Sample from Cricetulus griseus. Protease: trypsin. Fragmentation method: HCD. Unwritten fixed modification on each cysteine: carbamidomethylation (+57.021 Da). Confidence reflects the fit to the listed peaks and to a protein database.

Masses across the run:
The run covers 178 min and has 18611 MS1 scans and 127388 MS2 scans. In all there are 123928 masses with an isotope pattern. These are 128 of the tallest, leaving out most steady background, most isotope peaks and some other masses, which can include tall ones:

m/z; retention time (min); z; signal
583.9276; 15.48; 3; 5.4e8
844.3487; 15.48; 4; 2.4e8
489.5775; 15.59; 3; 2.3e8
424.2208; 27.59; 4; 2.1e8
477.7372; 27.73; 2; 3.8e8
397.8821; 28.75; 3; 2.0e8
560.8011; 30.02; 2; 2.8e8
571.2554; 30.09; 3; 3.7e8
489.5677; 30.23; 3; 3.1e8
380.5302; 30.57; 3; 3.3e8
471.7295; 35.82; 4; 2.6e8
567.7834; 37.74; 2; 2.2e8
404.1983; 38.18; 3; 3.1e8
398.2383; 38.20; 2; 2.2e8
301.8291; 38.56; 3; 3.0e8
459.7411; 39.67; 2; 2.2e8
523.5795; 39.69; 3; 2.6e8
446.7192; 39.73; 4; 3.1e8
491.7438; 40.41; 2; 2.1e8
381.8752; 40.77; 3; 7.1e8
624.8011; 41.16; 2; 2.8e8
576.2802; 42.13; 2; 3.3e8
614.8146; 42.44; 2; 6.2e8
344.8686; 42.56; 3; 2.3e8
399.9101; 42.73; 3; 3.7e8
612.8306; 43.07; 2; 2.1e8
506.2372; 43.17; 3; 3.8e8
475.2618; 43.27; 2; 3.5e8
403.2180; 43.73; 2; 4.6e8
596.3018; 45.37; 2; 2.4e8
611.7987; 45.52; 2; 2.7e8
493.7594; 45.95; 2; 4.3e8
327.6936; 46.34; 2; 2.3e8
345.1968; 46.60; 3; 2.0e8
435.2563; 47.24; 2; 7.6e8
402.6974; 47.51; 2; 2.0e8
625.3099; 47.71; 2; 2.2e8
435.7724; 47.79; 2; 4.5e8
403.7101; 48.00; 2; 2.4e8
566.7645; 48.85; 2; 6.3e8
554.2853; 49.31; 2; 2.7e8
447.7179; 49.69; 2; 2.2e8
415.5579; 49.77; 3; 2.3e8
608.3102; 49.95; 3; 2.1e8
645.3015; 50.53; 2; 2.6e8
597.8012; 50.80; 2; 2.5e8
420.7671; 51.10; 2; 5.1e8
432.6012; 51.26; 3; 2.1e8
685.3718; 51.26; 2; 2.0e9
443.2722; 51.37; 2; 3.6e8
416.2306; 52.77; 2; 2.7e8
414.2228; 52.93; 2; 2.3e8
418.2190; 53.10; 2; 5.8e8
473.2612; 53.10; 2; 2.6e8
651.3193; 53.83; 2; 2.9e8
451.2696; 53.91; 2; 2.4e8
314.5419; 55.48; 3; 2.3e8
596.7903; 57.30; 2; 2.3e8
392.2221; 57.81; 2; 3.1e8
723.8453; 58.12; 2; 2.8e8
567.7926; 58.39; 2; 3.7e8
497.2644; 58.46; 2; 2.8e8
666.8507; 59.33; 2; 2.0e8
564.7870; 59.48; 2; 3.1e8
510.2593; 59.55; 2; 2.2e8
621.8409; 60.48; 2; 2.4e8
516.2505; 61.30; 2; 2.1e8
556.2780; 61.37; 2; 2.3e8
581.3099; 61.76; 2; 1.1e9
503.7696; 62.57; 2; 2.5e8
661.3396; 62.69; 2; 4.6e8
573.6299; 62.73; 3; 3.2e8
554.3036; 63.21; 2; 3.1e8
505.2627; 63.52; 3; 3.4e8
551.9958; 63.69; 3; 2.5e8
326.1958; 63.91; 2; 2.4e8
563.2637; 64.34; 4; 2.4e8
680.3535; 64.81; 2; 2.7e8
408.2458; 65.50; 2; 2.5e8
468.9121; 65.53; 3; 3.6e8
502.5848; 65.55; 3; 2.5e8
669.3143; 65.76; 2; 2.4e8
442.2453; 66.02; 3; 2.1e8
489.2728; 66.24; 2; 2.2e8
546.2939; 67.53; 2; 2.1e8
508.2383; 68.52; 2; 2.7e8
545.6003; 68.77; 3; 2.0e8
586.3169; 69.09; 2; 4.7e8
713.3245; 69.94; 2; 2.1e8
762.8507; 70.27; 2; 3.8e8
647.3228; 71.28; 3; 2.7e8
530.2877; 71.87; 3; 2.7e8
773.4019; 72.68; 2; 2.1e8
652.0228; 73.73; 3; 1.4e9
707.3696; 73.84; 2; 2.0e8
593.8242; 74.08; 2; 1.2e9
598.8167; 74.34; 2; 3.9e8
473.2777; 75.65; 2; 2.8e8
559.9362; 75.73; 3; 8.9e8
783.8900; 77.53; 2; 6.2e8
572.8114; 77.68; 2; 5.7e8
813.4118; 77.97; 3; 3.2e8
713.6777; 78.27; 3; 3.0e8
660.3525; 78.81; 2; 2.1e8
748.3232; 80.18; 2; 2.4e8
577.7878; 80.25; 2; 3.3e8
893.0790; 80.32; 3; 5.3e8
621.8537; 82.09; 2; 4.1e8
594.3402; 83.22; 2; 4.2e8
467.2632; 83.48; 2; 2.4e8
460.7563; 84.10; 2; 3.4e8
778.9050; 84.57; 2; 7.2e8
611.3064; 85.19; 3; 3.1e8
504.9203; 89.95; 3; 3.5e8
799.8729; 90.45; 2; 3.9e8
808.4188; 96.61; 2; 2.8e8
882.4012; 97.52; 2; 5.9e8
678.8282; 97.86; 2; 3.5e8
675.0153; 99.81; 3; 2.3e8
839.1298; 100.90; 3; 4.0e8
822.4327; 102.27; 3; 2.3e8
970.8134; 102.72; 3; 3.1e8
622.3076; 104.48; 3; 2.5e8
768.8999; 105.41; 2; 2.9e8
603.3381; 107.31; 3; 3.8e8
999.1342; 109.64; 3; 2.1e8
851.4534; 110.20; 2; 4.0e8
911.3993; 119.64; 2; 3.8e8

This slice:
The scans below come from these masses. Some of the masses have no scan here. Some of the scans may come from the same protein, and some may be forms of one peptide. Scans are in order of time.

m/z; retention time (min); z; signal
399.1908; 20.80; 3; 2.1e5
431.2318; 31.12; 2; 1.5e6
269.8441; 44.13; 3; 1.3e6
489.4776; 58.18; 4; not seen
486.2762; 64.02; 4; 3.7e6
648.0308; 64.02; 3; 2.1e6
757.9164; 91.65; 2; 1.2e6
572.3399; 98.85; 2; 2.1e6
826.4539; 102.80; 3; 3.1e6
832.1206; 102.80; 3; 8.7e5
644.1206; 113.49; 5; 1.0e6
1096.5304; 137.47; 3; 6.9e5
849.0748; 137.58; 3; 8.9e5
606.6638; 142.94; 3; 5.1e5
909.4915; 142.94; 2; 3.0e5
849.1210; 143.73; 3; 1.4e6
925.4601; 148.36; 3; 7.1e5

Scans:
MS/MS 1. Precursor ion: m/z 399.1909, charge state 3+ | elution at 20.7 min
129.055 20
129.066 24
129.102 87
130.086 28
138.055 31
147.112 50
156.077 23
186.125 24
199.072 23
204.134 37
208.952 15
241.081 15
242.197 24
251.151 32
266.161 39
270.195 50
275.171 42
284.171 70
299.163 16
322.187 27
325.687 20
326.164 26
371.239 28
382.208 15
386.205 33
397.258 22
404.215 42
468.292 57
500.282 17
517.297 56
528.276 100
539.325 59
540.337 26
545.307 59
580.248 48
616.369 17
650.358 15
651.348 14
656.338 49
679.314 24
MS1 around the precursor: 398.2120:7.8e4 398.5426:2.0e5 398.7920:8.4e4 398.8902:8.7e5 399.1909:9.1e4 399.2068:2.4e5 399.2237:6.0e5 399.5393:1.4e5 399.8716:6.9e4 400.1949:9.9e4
Peak annotations: y1-H2O+ at 129.102; y1+ at 147.112; b2+ at 270.195; y2+ at 204.134; b3+ at 371.239; y1-NH3+ at 130.086; a2+ at 242.197; b3++ at 186.125; b4+ at 500.282
Plausible peptides: {"RLTETM[Oxidation]EDGK": "99%"}
From: DNA-directed RNA polymerase III subunit RPC3 (Polr3c, G3H2R8)

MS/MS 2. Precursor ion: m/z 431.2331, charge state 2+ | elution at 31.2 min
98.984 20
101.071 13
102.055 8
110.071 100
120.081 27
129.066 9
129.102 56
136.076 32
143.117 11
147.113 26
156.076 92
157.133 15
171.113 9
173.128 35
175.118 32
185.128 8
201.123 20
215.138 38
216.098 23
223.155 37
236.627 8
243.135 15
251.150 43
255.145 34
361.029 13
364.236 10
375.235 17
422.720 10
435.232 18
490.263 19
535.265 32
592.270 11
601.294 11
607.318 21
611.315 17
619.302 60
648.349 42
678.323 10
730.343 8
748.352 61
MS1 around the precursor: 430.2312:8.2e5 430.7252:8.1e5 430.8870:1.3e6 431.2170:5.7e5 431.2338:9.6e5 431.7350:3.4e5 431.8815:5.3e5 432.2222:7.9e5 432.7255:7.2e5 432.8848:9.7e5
Peak annotations: imm. H at 110.071; y1+ at 156.076; b2+ at 251.150; a2+ at 223.155; y2+ at 255.145; b5+ at 607.318; y5+ at 611.315; imm. Q at 101.071; b3+ at 364.236; precursor-NH3++ at 422.720
Plausible peptides: {"HLLQDVH": "95%"}
From: ERO1-like protein alpha (Ero1a, A0A8C2LW91)

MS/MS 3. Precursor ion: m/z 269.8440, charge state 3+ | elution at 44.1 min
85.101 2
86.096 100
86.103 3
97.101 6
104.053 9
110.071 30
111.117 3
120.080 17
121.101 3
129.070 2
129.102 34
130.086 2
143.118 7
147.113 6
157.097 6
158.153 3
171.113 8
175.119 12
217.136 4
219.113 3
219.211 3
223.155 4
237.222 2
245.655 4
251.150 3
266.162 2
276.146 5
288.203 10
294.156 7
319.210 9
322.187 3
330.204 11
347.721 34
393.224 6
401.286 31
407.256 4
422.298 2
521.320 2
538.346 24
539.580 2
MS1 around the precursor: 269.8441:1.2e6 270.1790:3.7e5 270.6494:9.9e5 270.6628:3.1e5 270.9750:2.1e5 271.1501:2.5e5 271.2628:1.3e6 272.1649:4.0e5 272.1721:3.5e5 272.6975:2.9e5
Peak annotations: imm. L/I at 86.096; GV-CO internal at 129.102; y6++ at 347.721; y3+ at 401.286; imm. H at 110.071; y4+ at 538.346; y1+ at 175.119; y2+ at 288.203; y5++ at 319.210; b2+ at 171.113; GVH internal at 294.156; a2+ at 143.118; GV internal at 157.097; HL-CO internal at 223.155; HL internal at 251.150; y4-NH3+ at 521.320
Plausible peptides: {"IGVHLIR": "99%"}
From: DNA-directed RNA polymerase III subunit RPC3 (Polr3c, G3H2R8)

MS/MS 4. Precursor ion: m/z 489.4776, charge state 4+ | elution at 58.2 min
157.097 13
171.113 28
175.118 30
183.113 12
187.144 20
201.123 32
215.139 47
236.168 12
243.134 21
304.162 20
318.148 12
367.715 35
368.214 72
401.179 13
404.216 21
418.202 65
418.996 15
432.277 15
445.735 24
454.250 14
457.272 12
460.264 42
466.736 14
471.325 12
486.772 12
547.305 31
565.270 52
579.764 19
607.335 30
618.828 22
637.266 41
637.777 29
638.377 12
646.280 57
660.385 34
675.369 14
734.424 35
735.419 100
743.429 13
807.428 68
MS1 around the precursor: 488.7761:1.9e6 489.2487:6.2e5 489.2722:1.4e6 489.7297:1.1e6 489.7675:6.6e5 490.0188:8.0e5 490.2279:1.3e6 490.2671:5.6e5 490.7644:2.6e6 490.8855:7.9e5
Peak annotations: y3+ at 418.202; b10++ at 646.280; y4+ at 565.270; a2+ at 201.123; y1+ at 175.118; y2+ at 304.162; b9-H2O++ at 579.764; y3-NH3+ at 401.179
Plausible peptides: {"EVYKEHFQDDVFNER": "90%"}
From: Nicotinamide phosphoribosyltransferase (Nampt, A0A8C2MKQ6)

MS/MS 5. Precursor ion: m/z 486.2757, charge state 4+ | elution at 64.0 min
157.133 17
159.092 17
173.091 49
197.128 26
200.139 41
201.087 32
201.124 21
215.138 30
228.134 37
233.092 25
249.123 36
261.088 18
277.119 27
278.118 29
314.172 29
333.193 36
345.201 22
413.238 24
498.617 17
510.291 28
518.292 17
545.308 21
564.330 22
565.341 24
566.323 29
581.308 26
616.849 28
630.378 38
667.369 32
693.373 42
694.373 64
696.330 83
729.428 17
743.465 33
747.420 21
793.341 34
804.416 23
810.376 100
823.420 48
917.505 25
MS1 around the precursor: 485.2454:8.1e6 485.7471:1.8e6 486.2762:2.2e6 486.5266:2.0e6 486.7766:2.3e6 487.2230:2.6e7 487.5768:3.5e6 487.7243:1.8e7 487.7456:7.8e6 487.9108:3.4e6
Peak annotations: a2+ at 173.091; b2+ at 201.087; y12++ at 667.369; b3+ at 314.172; y10++ at 566.323; y11++ at 616.849; b5+ at 510.291; y8+ at 917.505; b4+ at 413.238; y7+ at 804.416; y6++ at 345.201
Plausible peptides: {"AEIVPVTTTILDDKGNKK": "99%"}
From: LOW QUALITY PROTEIN: 3-ketoacyl-CoA thiolase B, peroxisomal isoform X2 (LOC100754813, A0A9J7G0A4)

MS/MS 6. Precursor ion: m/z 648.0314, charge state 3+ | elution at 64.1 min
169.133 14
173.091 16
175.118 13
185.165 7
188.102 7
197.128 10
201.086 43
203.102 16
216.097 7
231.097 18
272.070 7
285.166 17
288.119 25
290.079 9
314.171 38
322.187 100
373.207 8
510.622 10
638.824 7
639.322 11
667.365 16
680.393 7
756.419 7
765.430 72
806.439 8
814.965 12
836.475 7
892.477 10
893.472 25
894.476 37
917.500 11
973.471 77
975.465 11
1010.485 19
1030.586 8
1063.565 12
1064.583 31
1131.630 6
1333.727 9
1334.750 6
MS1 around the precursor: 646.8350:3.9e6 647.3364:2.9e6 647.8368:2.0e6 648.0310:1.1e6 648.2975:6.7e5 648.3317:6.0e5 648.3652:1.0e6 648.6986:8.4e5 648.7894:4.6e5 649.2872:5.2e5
Same neutral mass as scan 5, at another charge and at about the same time. Recurring here: that scan's b2+, b3+, y8+ and y12++.
Peak annotations: y14++ at 765.430; b2+ at 201.086; b3+ at 314.171; b9-H2O+ at 894.476; a2+ at 173.091; y12++ at 667.365; y15++ at 814.965; y8+ at 917.500; y12+ at 1333.727; y15-NH3++ at 806.439; y9+ at 1030.586; y14-H2O++ at 756.419; y10+ at 1131.630
Plausible peptides: {"AEIVPVTTTILDDKGNKK": "90%"}
From: LOW QUALITY PROTEIN: 3-ketoacyl-CoA thiolase B, peroxisomal isoform X2 (LOC100754813, A0A9J7G0A4)

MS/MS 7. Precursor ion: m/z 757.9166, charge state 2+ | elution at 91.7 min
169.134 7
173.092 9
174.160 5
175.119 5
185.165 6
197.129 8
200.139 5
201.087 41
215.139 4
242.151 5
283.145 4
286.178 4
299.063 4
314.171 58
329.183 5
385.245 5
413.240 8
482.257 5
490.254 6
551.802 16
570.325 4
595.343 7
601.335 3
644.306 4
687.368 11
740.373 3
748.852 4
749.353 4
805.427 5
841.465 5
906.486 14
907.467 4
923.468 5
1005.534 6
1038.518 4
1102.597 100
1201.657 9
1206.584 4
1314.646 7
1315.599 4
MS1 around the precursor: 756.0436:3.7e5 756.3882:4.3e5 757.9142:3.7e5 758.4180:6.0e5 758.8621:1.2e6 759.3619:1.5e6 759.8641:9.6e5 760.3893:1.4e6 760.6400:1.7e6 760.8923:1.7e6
Against scan 6, this peptide measures about 427.25 Da lighter. Shared peaks include that scan's b2+ and b3+. Moved by the same mass, divided by the ion's charge: scan 6's y8+ to 490.254 (y4+ here), y12+ to 906.486 (y8+ here), y14++ to 551.802 (y10++ here), y15++ to 601.335 (y11++ here).
Peak annotations: y10+ at 1102.597; b3+ at 314.171; b2+ at 201.087; y10++ at 551.802; y8+ at 906.486; y11+ at 1201.657; a2+ at 173.092; b4+ at 413.240; VP internal at 197.129; VP-CO internal at 169.134; y4+ at 490.254; y9+ at 1005.534; a4+ at 385.245; y7+ at 805.427; a3+ at 286.178; TI internal at 215.139; y11++ at 601.335
Plausible peptides: {"AEIVPVTTTILDDK": "99%"}
From: LOW QUALITY PROTEIN: 3-ketoacyl-CoA thiolase B, peroxisomal isoform X2 (LOC100754813, A0A9J7G0A4)

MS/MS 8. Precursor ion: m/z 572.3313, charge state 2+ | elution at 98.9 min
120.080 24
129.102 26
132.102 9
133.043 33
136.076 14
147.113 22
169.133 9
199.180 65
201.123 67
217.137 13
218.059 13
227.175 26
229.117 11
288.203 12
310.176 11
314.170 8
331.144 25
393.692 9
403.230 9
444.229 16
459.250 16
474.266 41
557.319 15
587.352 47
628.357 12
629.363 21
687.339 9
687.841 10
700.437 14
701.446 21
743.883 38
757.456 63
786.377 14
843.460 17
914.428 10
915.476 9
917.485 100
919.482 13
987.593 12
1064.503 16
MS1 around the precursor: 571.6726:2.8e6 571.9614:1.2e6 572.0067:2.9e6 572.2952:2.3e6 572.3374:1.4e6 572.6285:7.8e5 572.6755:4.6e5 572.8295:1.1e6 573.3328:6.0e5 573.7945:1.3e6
Peak annotations: y8+ at 917.485; a2+ at 199.180; y7+ at 757.456; y5+ at 587.352; y4+ at 474.266; imm. C(cam) at 133.043; b2+ at 227.175; LCG internal at 331.144; y8++ at 459.250; b4+ at 444.229; y6+ at 700.437; CG internal at 218.059; y2+ at 288.203; y1+ at 132.102; y3+ at 403.230
Plausible peptides: {"LLCGLLADRL": "99%"}
From: Macrophage migration inhibitory factor (Mif, G3HY08)

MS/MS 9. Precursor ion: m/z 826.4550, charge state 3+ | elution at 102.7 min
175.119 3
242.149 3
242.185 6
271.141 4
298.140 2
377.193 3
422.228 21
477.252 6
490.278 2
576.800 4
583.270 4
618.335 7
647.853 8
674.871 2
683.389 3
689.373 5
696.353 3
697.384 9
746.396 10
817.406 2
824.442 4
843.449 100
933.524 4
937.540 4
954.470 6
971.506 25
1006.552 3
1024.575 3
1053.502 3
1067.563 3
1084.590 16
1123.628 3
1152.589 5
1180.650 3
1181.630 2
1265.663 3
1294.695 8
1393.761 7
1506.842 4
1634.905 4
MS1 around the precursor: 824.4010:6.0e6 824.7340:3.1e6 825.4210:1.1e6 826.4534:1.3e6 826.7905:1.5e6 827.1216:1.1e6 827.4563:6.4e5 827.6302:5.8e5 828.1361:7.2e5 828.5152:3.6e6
Peak annotations: y9+ at 843.449; y10+ at 971.506; y9++ at 422.228; y11+ at 1084.590; y8+ at 746.396; b14++ at 697.384; b13++ at 647.853; b13+ at 1294.695; y6+ at 618.335; b14+ at 1393.761; b2+ at 242.185; y10-NH3+ at 954.470; y7+ at 689.373; b9+ at 937.540; b16+ at 1634.905; b8+ at 824.442; VGN internal at 271.141; PEALGD internal at 583.270; b15+ at 1506.842; y1+ at 175.119; LQ internal at 242.149; b11+ at 1123.628; y11-NH3+ at 1067.563; b12+ at 1180.650; b10-H2O+ at 1006.552; y3+ at 377.193; PEA internal at 298.140; y4+ at 490.278
Plausible peptides: {"LKPEALGDISVGNVLQPGAGAIMAR": "99%"}
From: LOW QUALITY PROTEIN: 3-ketoacyl-CoA thiolase B, peroxisomal isoform X2 (LOC100754813, A0A9J7G0A4)

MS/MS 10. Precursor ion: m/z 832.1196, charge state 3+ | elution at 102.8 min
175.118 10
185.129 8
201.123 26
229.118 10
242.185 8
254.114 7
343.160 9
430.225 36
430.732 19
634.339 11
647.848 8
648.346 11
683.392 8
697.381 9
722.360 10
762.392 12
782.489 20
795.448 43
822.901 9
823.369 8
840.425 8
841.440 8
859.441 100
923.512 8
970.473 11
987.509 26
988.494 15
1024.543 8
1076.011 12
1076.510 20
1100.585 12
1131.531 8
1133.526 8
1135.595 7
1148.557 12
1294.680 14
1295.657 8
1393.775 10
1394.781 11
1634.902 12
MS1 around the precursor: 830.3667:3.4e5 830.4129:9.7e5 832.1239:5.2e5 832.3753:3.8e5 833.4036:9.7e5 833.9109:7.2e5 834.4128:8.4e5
Peak annotations: y9+ at 859.441; y9-CH4SO+ at 795.448; y9++ at 430.225; y10+ at 987.509; IS internal at 201.123; b13+ at 1294.680; y8+ at 762.392; y11+ at 1100.585; b16+ at 1634.902; y6+ at 634.339; b14+ isotope at 1394.781; b13++ isotope at 648.346; y10-NH3+ at 970.473; b14+ at 1393.775; y1+ at 175.118; DI internal at 229.118; b14++ at 697.381; AL internal at 185.129; b2+ at 242.185; b13++ at 647.848
Plausible peptides: {"LKPEALGDISVGNVLQPGAGAIM[Oxidation]AR selected as M+1": "90%"}
From: LOW QUALITY PROTEIN: 3-ketoacyl-CoA thiolase B, peroxisomal isoform X2 (LOC100754813, A0A9J7G0A4)

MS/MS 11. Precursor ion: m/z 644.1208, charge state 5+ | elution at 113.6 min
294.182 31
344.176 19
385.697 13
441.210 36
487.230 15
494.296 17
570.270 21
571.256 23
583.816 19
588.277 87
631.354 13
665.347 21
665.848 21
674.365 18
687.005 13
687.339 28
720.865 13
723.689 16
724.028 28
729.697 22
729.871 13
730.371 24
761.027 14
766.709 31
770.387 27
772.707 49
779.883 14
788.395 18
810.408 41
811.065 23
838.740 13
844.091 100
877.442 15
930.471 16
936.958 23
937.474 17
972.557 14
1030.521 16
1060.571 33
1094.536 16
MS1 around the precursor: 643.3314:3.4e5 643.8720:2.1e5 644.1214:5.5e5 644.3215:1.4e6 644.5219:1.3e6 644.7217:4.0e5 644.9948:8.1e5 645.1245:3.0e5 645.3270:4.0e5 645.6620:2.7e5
Peak annotations: y22+++ at 844.091; b6+ at 588.277; y20+++ at 772.707; y21+++ at 810.408; b5+ at 441.210; y2+ at 294.182; b7+ at 687.339; b8-H2O+ at 770.387; y16++ at 936.958; b6-NH3+ at 571.256; y19+++ at 729.697; y11++ isotope at 665.848; y11++ at 665.347; b6-H2O+ at 570.270; y10++ at 583.816; b8+ at 788.395; y4+ at 494.296; b10+ at 1030.521; PAGNF internal at 487.230; y8+ at 972.557; y5+ at 631.354; y12-H2O++ at 720.865; y12++ at 729.871
Plausible peptides: {"TPAGNFVTLEEGKGDLEEYGHDLLHTVFK": "99%"}
From: Nicotinamide phosphoribosyltransferase (Nampt, A0A8C2MKQ6)

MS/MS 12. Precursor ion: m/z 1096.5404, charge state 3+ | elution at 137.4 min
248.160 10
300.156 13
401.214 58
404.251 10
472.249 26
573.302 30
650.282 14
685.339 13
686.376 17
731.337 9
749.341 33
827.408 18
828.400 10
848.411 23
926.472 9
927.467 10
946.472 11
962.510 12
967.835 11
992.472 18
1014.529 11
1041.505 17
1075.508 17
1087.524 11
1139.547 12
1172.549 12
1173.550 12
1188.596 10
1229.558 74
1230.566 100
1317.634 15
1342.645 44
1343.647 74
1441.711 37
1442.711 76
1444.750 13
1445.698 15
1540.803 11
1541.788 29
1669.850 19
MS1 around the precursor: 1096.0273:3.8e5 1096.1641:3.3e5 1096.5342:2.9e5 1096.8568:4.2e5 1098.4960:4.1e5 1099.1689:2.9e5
Peak annotations: y3+ at 401.214; y5+ at 573.302; y4+ at 472.249; y9+ at 1075.508; y6+ at 686.376; y12+ at 1445.698; y11+ at 1317.634; b3+ at 300.156; y8+ at 946.472; b10+ at 1014.529; y10+ at 1188.596; b9-NH3+ at 926.472
Plausible peptides: {"VEAIIASMQATGAEEVQLQEIEEMITAPER selected as M+1": "85%"}
From: DNA-directed RNA polymerase III subunit RPC3 (Polr3c, G3H2R8)

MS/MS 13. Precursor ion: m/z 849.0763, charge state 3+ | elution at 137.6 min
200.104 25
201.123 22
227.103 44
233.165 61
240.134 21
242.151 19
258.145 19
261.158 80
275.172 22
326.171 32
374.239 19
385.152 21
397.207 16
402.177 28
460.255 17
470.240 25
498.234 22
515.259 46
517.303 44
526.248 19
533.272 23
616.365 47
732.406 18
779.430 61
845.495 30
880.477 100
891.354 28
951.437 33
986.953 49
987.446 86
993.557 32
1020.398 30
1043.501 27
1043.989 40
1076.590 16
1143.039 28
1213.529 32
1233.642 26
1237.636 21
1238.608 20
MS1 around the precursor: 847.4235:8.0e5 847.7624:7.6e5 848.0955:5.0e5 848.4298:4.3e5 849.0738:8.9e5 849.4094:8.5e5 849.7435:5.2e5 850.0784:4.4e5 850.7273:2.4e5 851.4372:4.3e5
Peak annotations: y18++ isotope at 987.446; b2+ at 261.158; a2+ at 233.165; y18++ at 986.953; y17++ at 951.437; b11+ at 1213.529; y7+ at 845.495; y21++ at 1143.039; y19++ at 1043.501; y11+ at 1233.642; VSA-H2O internal at 240.134; y3+ at 374.239; VSA internal at 258.145; LAG internal at 242.151; y6+ at 732.406; b4+ at 460.255
Plausible peptides: {"LFAQLAGDDMEVSATELMNILNK, carrying a sodium ion in place of a proton (+21.982 Da) at an undetermined site": "40%"}
From: Calpain, small subunit 1 (A0A8C2MLT8), if the peptide is right

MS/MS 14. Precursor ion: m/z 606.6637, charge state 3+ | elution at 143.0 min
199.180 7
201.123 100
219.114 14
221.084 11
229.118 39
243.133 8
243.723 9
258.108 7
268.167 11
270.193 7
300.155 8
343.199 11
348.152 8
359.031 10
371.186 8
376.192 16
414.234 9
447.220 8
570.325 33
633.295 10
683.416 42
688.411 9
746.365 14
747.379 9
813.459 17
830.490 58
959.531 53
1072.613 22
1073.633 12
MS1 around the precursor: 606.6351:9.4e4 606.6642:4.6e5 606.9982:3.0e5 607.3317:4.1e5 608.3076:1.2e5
Peak annotations: a2+ at 201.123; y7+ at 830.490; y8+ at 959.531; y6+ at 683.416; b2+ at 229.118; y5+ at 570.325; y9+ at 1072.613; y7-NH3+ at 813.459; b3+ at 376.192; FA internal at 219.114; b7+ at 746.365; PAV internal at 268.167; b6+ at 633.295; y4+ at 414.234; y3-NH3+ at 300.155; FAE internal at 348.152; LE internal at 243.133; b4+ at 447.220; AEG internal at 258.108; LR internal at 270.193
Plausible peptides: {"DLFAEGLLEFLRPAVQ": "99%"}
From: Biogenesis of lysosome-related organelles complex 1 subunit 7 (Snapin, A0A8C2QNX0)

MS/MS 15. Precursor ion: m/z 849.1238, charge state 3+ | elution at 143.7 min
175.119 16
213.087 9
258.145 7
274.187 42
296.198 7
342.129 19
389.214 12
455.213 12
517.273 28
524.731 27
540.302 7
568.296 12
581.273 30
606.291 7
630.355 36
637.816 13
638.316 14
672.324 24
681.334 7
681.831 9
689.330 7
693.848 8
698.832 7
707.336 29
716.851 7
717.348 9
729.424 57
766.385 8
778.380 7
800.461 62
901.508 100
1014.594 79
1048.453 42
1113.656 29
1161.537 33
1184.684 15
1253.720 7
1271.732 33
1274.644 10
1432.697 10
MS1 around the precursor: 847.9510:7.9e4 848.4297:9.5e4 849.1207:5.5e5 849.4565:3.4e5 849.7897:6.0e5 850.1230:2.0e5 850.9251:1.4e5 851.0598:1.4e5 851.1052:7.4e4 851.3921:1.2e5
Peak annotations: y8+ at 901.508; y9+ at 1014.594; y7+ at 800.461; y6+ at 729.424; y2+ at 274.187; b10+ at 1048.453; y5+ at 630.355; y12+ at 1271.732; b11+ at 1161.537; b11++ at 581.273; b7+ at 707.336; y10+ at 1113.656; y4+ at 517.273; b10++ at 524.731; b13-H2O++ at 672.324; PDE internal at 342.129; y1+ at 175.119; y11+ at 1184.684; b12++ isotope at 638.316; b12++ at 637.816; y3+ at 389.214; PDELL internal at 568.296; PDEL internal at 455.213; b14+ at 1432.697; PD internal at 213.087; b14++ isotope at 717.348; b13++ isotope at 681.831; b15++ at 766.385; SAV internal at 258.145; b7-H2O+ at 689.330; y12-H2O+ at 1253.720; b13++ at 681.334; b6+ at 606.291; b14++ at 716.851
Plausible peptides: {"GGFKDTTPDELLSAVLTAVLQDVR": "99%"}
From: LOW QUALITY PROTEIN: 3-ketoacyl-CoA thiolase B, peroxisomal isoform X2 (LOC100754813, A0A9J7G0A4)

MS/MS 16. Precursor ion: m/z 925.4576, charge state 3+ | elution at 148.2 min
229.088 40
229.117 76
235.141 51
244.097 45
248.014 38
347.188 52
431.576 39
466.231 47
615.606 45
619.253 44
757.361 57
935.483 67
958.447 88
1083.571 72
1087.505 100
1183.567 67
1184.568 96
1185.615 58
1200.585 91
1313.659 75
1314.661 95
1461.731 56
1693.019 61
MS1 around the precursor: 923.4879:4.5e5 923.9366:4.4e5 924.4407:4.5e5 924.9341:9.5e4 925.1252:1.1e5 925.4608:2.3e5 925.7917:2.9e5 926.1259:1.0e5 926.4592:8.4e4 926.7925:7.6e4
Peak annotations: y9+ at 1087.505; b11-H2O+ isotope at 1184.568; b12+ at 1314.661; y10+ at 1200.585; y8+ at 958.447; b2+ at 229.117; y11+ at 1313.659; b11-H2O+ at 1183.567; y20-H2O++ at 1185.615; b7+ at 757.361; b13+ at 1461.731; y4+ at 466.231
Plausible peptides: {"LDASEIQVDETIFLLESYIESTMK": "90%"}
From: DNA-directed RNA polymerase III subunit RPC3 (Polr3c, G3H2R8)

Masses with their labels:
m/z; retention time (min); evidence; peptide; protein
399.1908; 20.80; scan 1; RLTETM[Oxidation]EDGK; Polr3c
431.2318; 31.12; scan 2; HLLQDVH; Ero1a
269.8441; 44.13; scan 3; IGVHLIR; Polr3c
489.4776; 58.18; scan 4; EVYKEHFQDDVFNER; Nampt
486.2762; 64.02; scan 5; AEIVPVTTTILDDKGNKK; LOW QUALITY PROTEIN: 3-ketoacyl-CoA thiolase B, peroxisomal isoform X2 (A0A9J7G0A4)
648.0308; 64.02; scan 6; AEIVPVTTTILDDKGNKK; LOW QUALITY PROTEIN: 3-ketoacyl-CoA thiolase B, peroxisomal isoform X2 (A0A9J7G0A4)
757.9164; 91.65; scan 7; AEIVPVTTTILDDK; LOW QUALITY PROTEIN: 3-ketoacyl-CoA thiolase B, peroxisomal isoform X2 (A0A9J7G0A4)
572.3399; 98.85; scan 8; LLCGLLADRL; Mif
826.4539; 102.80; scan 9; LKPEALGDISVGNVLQPGAGAIMAR; LOW QUALITY PROTEIN: 3-ketoacyl-CoA thiolase B, peroxisomal isoform X2 (A0A9J7G0A4)
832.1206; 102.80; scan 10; LKPEALGDISVGNVLQPGAGAIM[Oxidation]AR selected as M+1; LOW QUALITY PROTEIN: 3-ketoacyl-CoA thiolase B, peroxisomal isoform X2 (A0A9J7G0A4)
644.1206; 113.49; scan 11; TPAGNFVTLEEGKGDLEEYGHDLLHTVFK; Nampt
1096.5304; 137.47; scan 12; VEAIIASMQATGAEEVQLQEIEEMITAPER selected as M+1; Polr3c
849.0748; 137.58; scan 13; LFAQLAGDDMEVSATELMNILNK, carrying a sodium ion in place of a proton (+21.982 Da) at an undetermined site (only a guess); Calpain, small subunit 1 (A0A8C2MLT8), if the peptide is right
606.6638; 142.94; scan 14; DLFAEGLLEFLRPAVQ; Snapin
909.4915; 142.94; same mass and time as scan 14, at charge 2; DLFAEGLLEFLRPAVQ; Snapin
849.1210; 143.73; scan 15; GGFKDTTPDELLSAVLTAVLQDVR; LOW QUALITY PROTEIN: 3-ketoacyl-CoA thiolase B, peroxisomal isoform X2 (A0A9J7G0A4)
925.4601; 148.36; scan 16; LDASEIQVDETIFLLESYIESTMK; Polr3c

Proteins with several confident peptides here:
- Scans 1, 3, 12 and 16: 4 peptides of DNA-directed RNA polymerase III subunit RPC3 (Polr3c, G3H2R8). These scans cover residues 24-30, 128-137, 466-495 and 508-531 of its 533 residues.
- Scans 4 and 11: 2 peptides of Nicotinamide phosphoribosyltransferase (Nampt, A0A8C2MKQ6). These scans cover residues 85-99 and 435-463 of its 491 residues.
- Scans 5, 6, 7, 9, 10 and 15: 4 peptides of LOW QUALITY PROTEIN: 3-ketoacyl-CoA thiolase B, peroxisomal isoform X2 (LOC100754813, A0A9J7G0A4). These scans cover residues 54-102 and 221-238 of its 424 residues.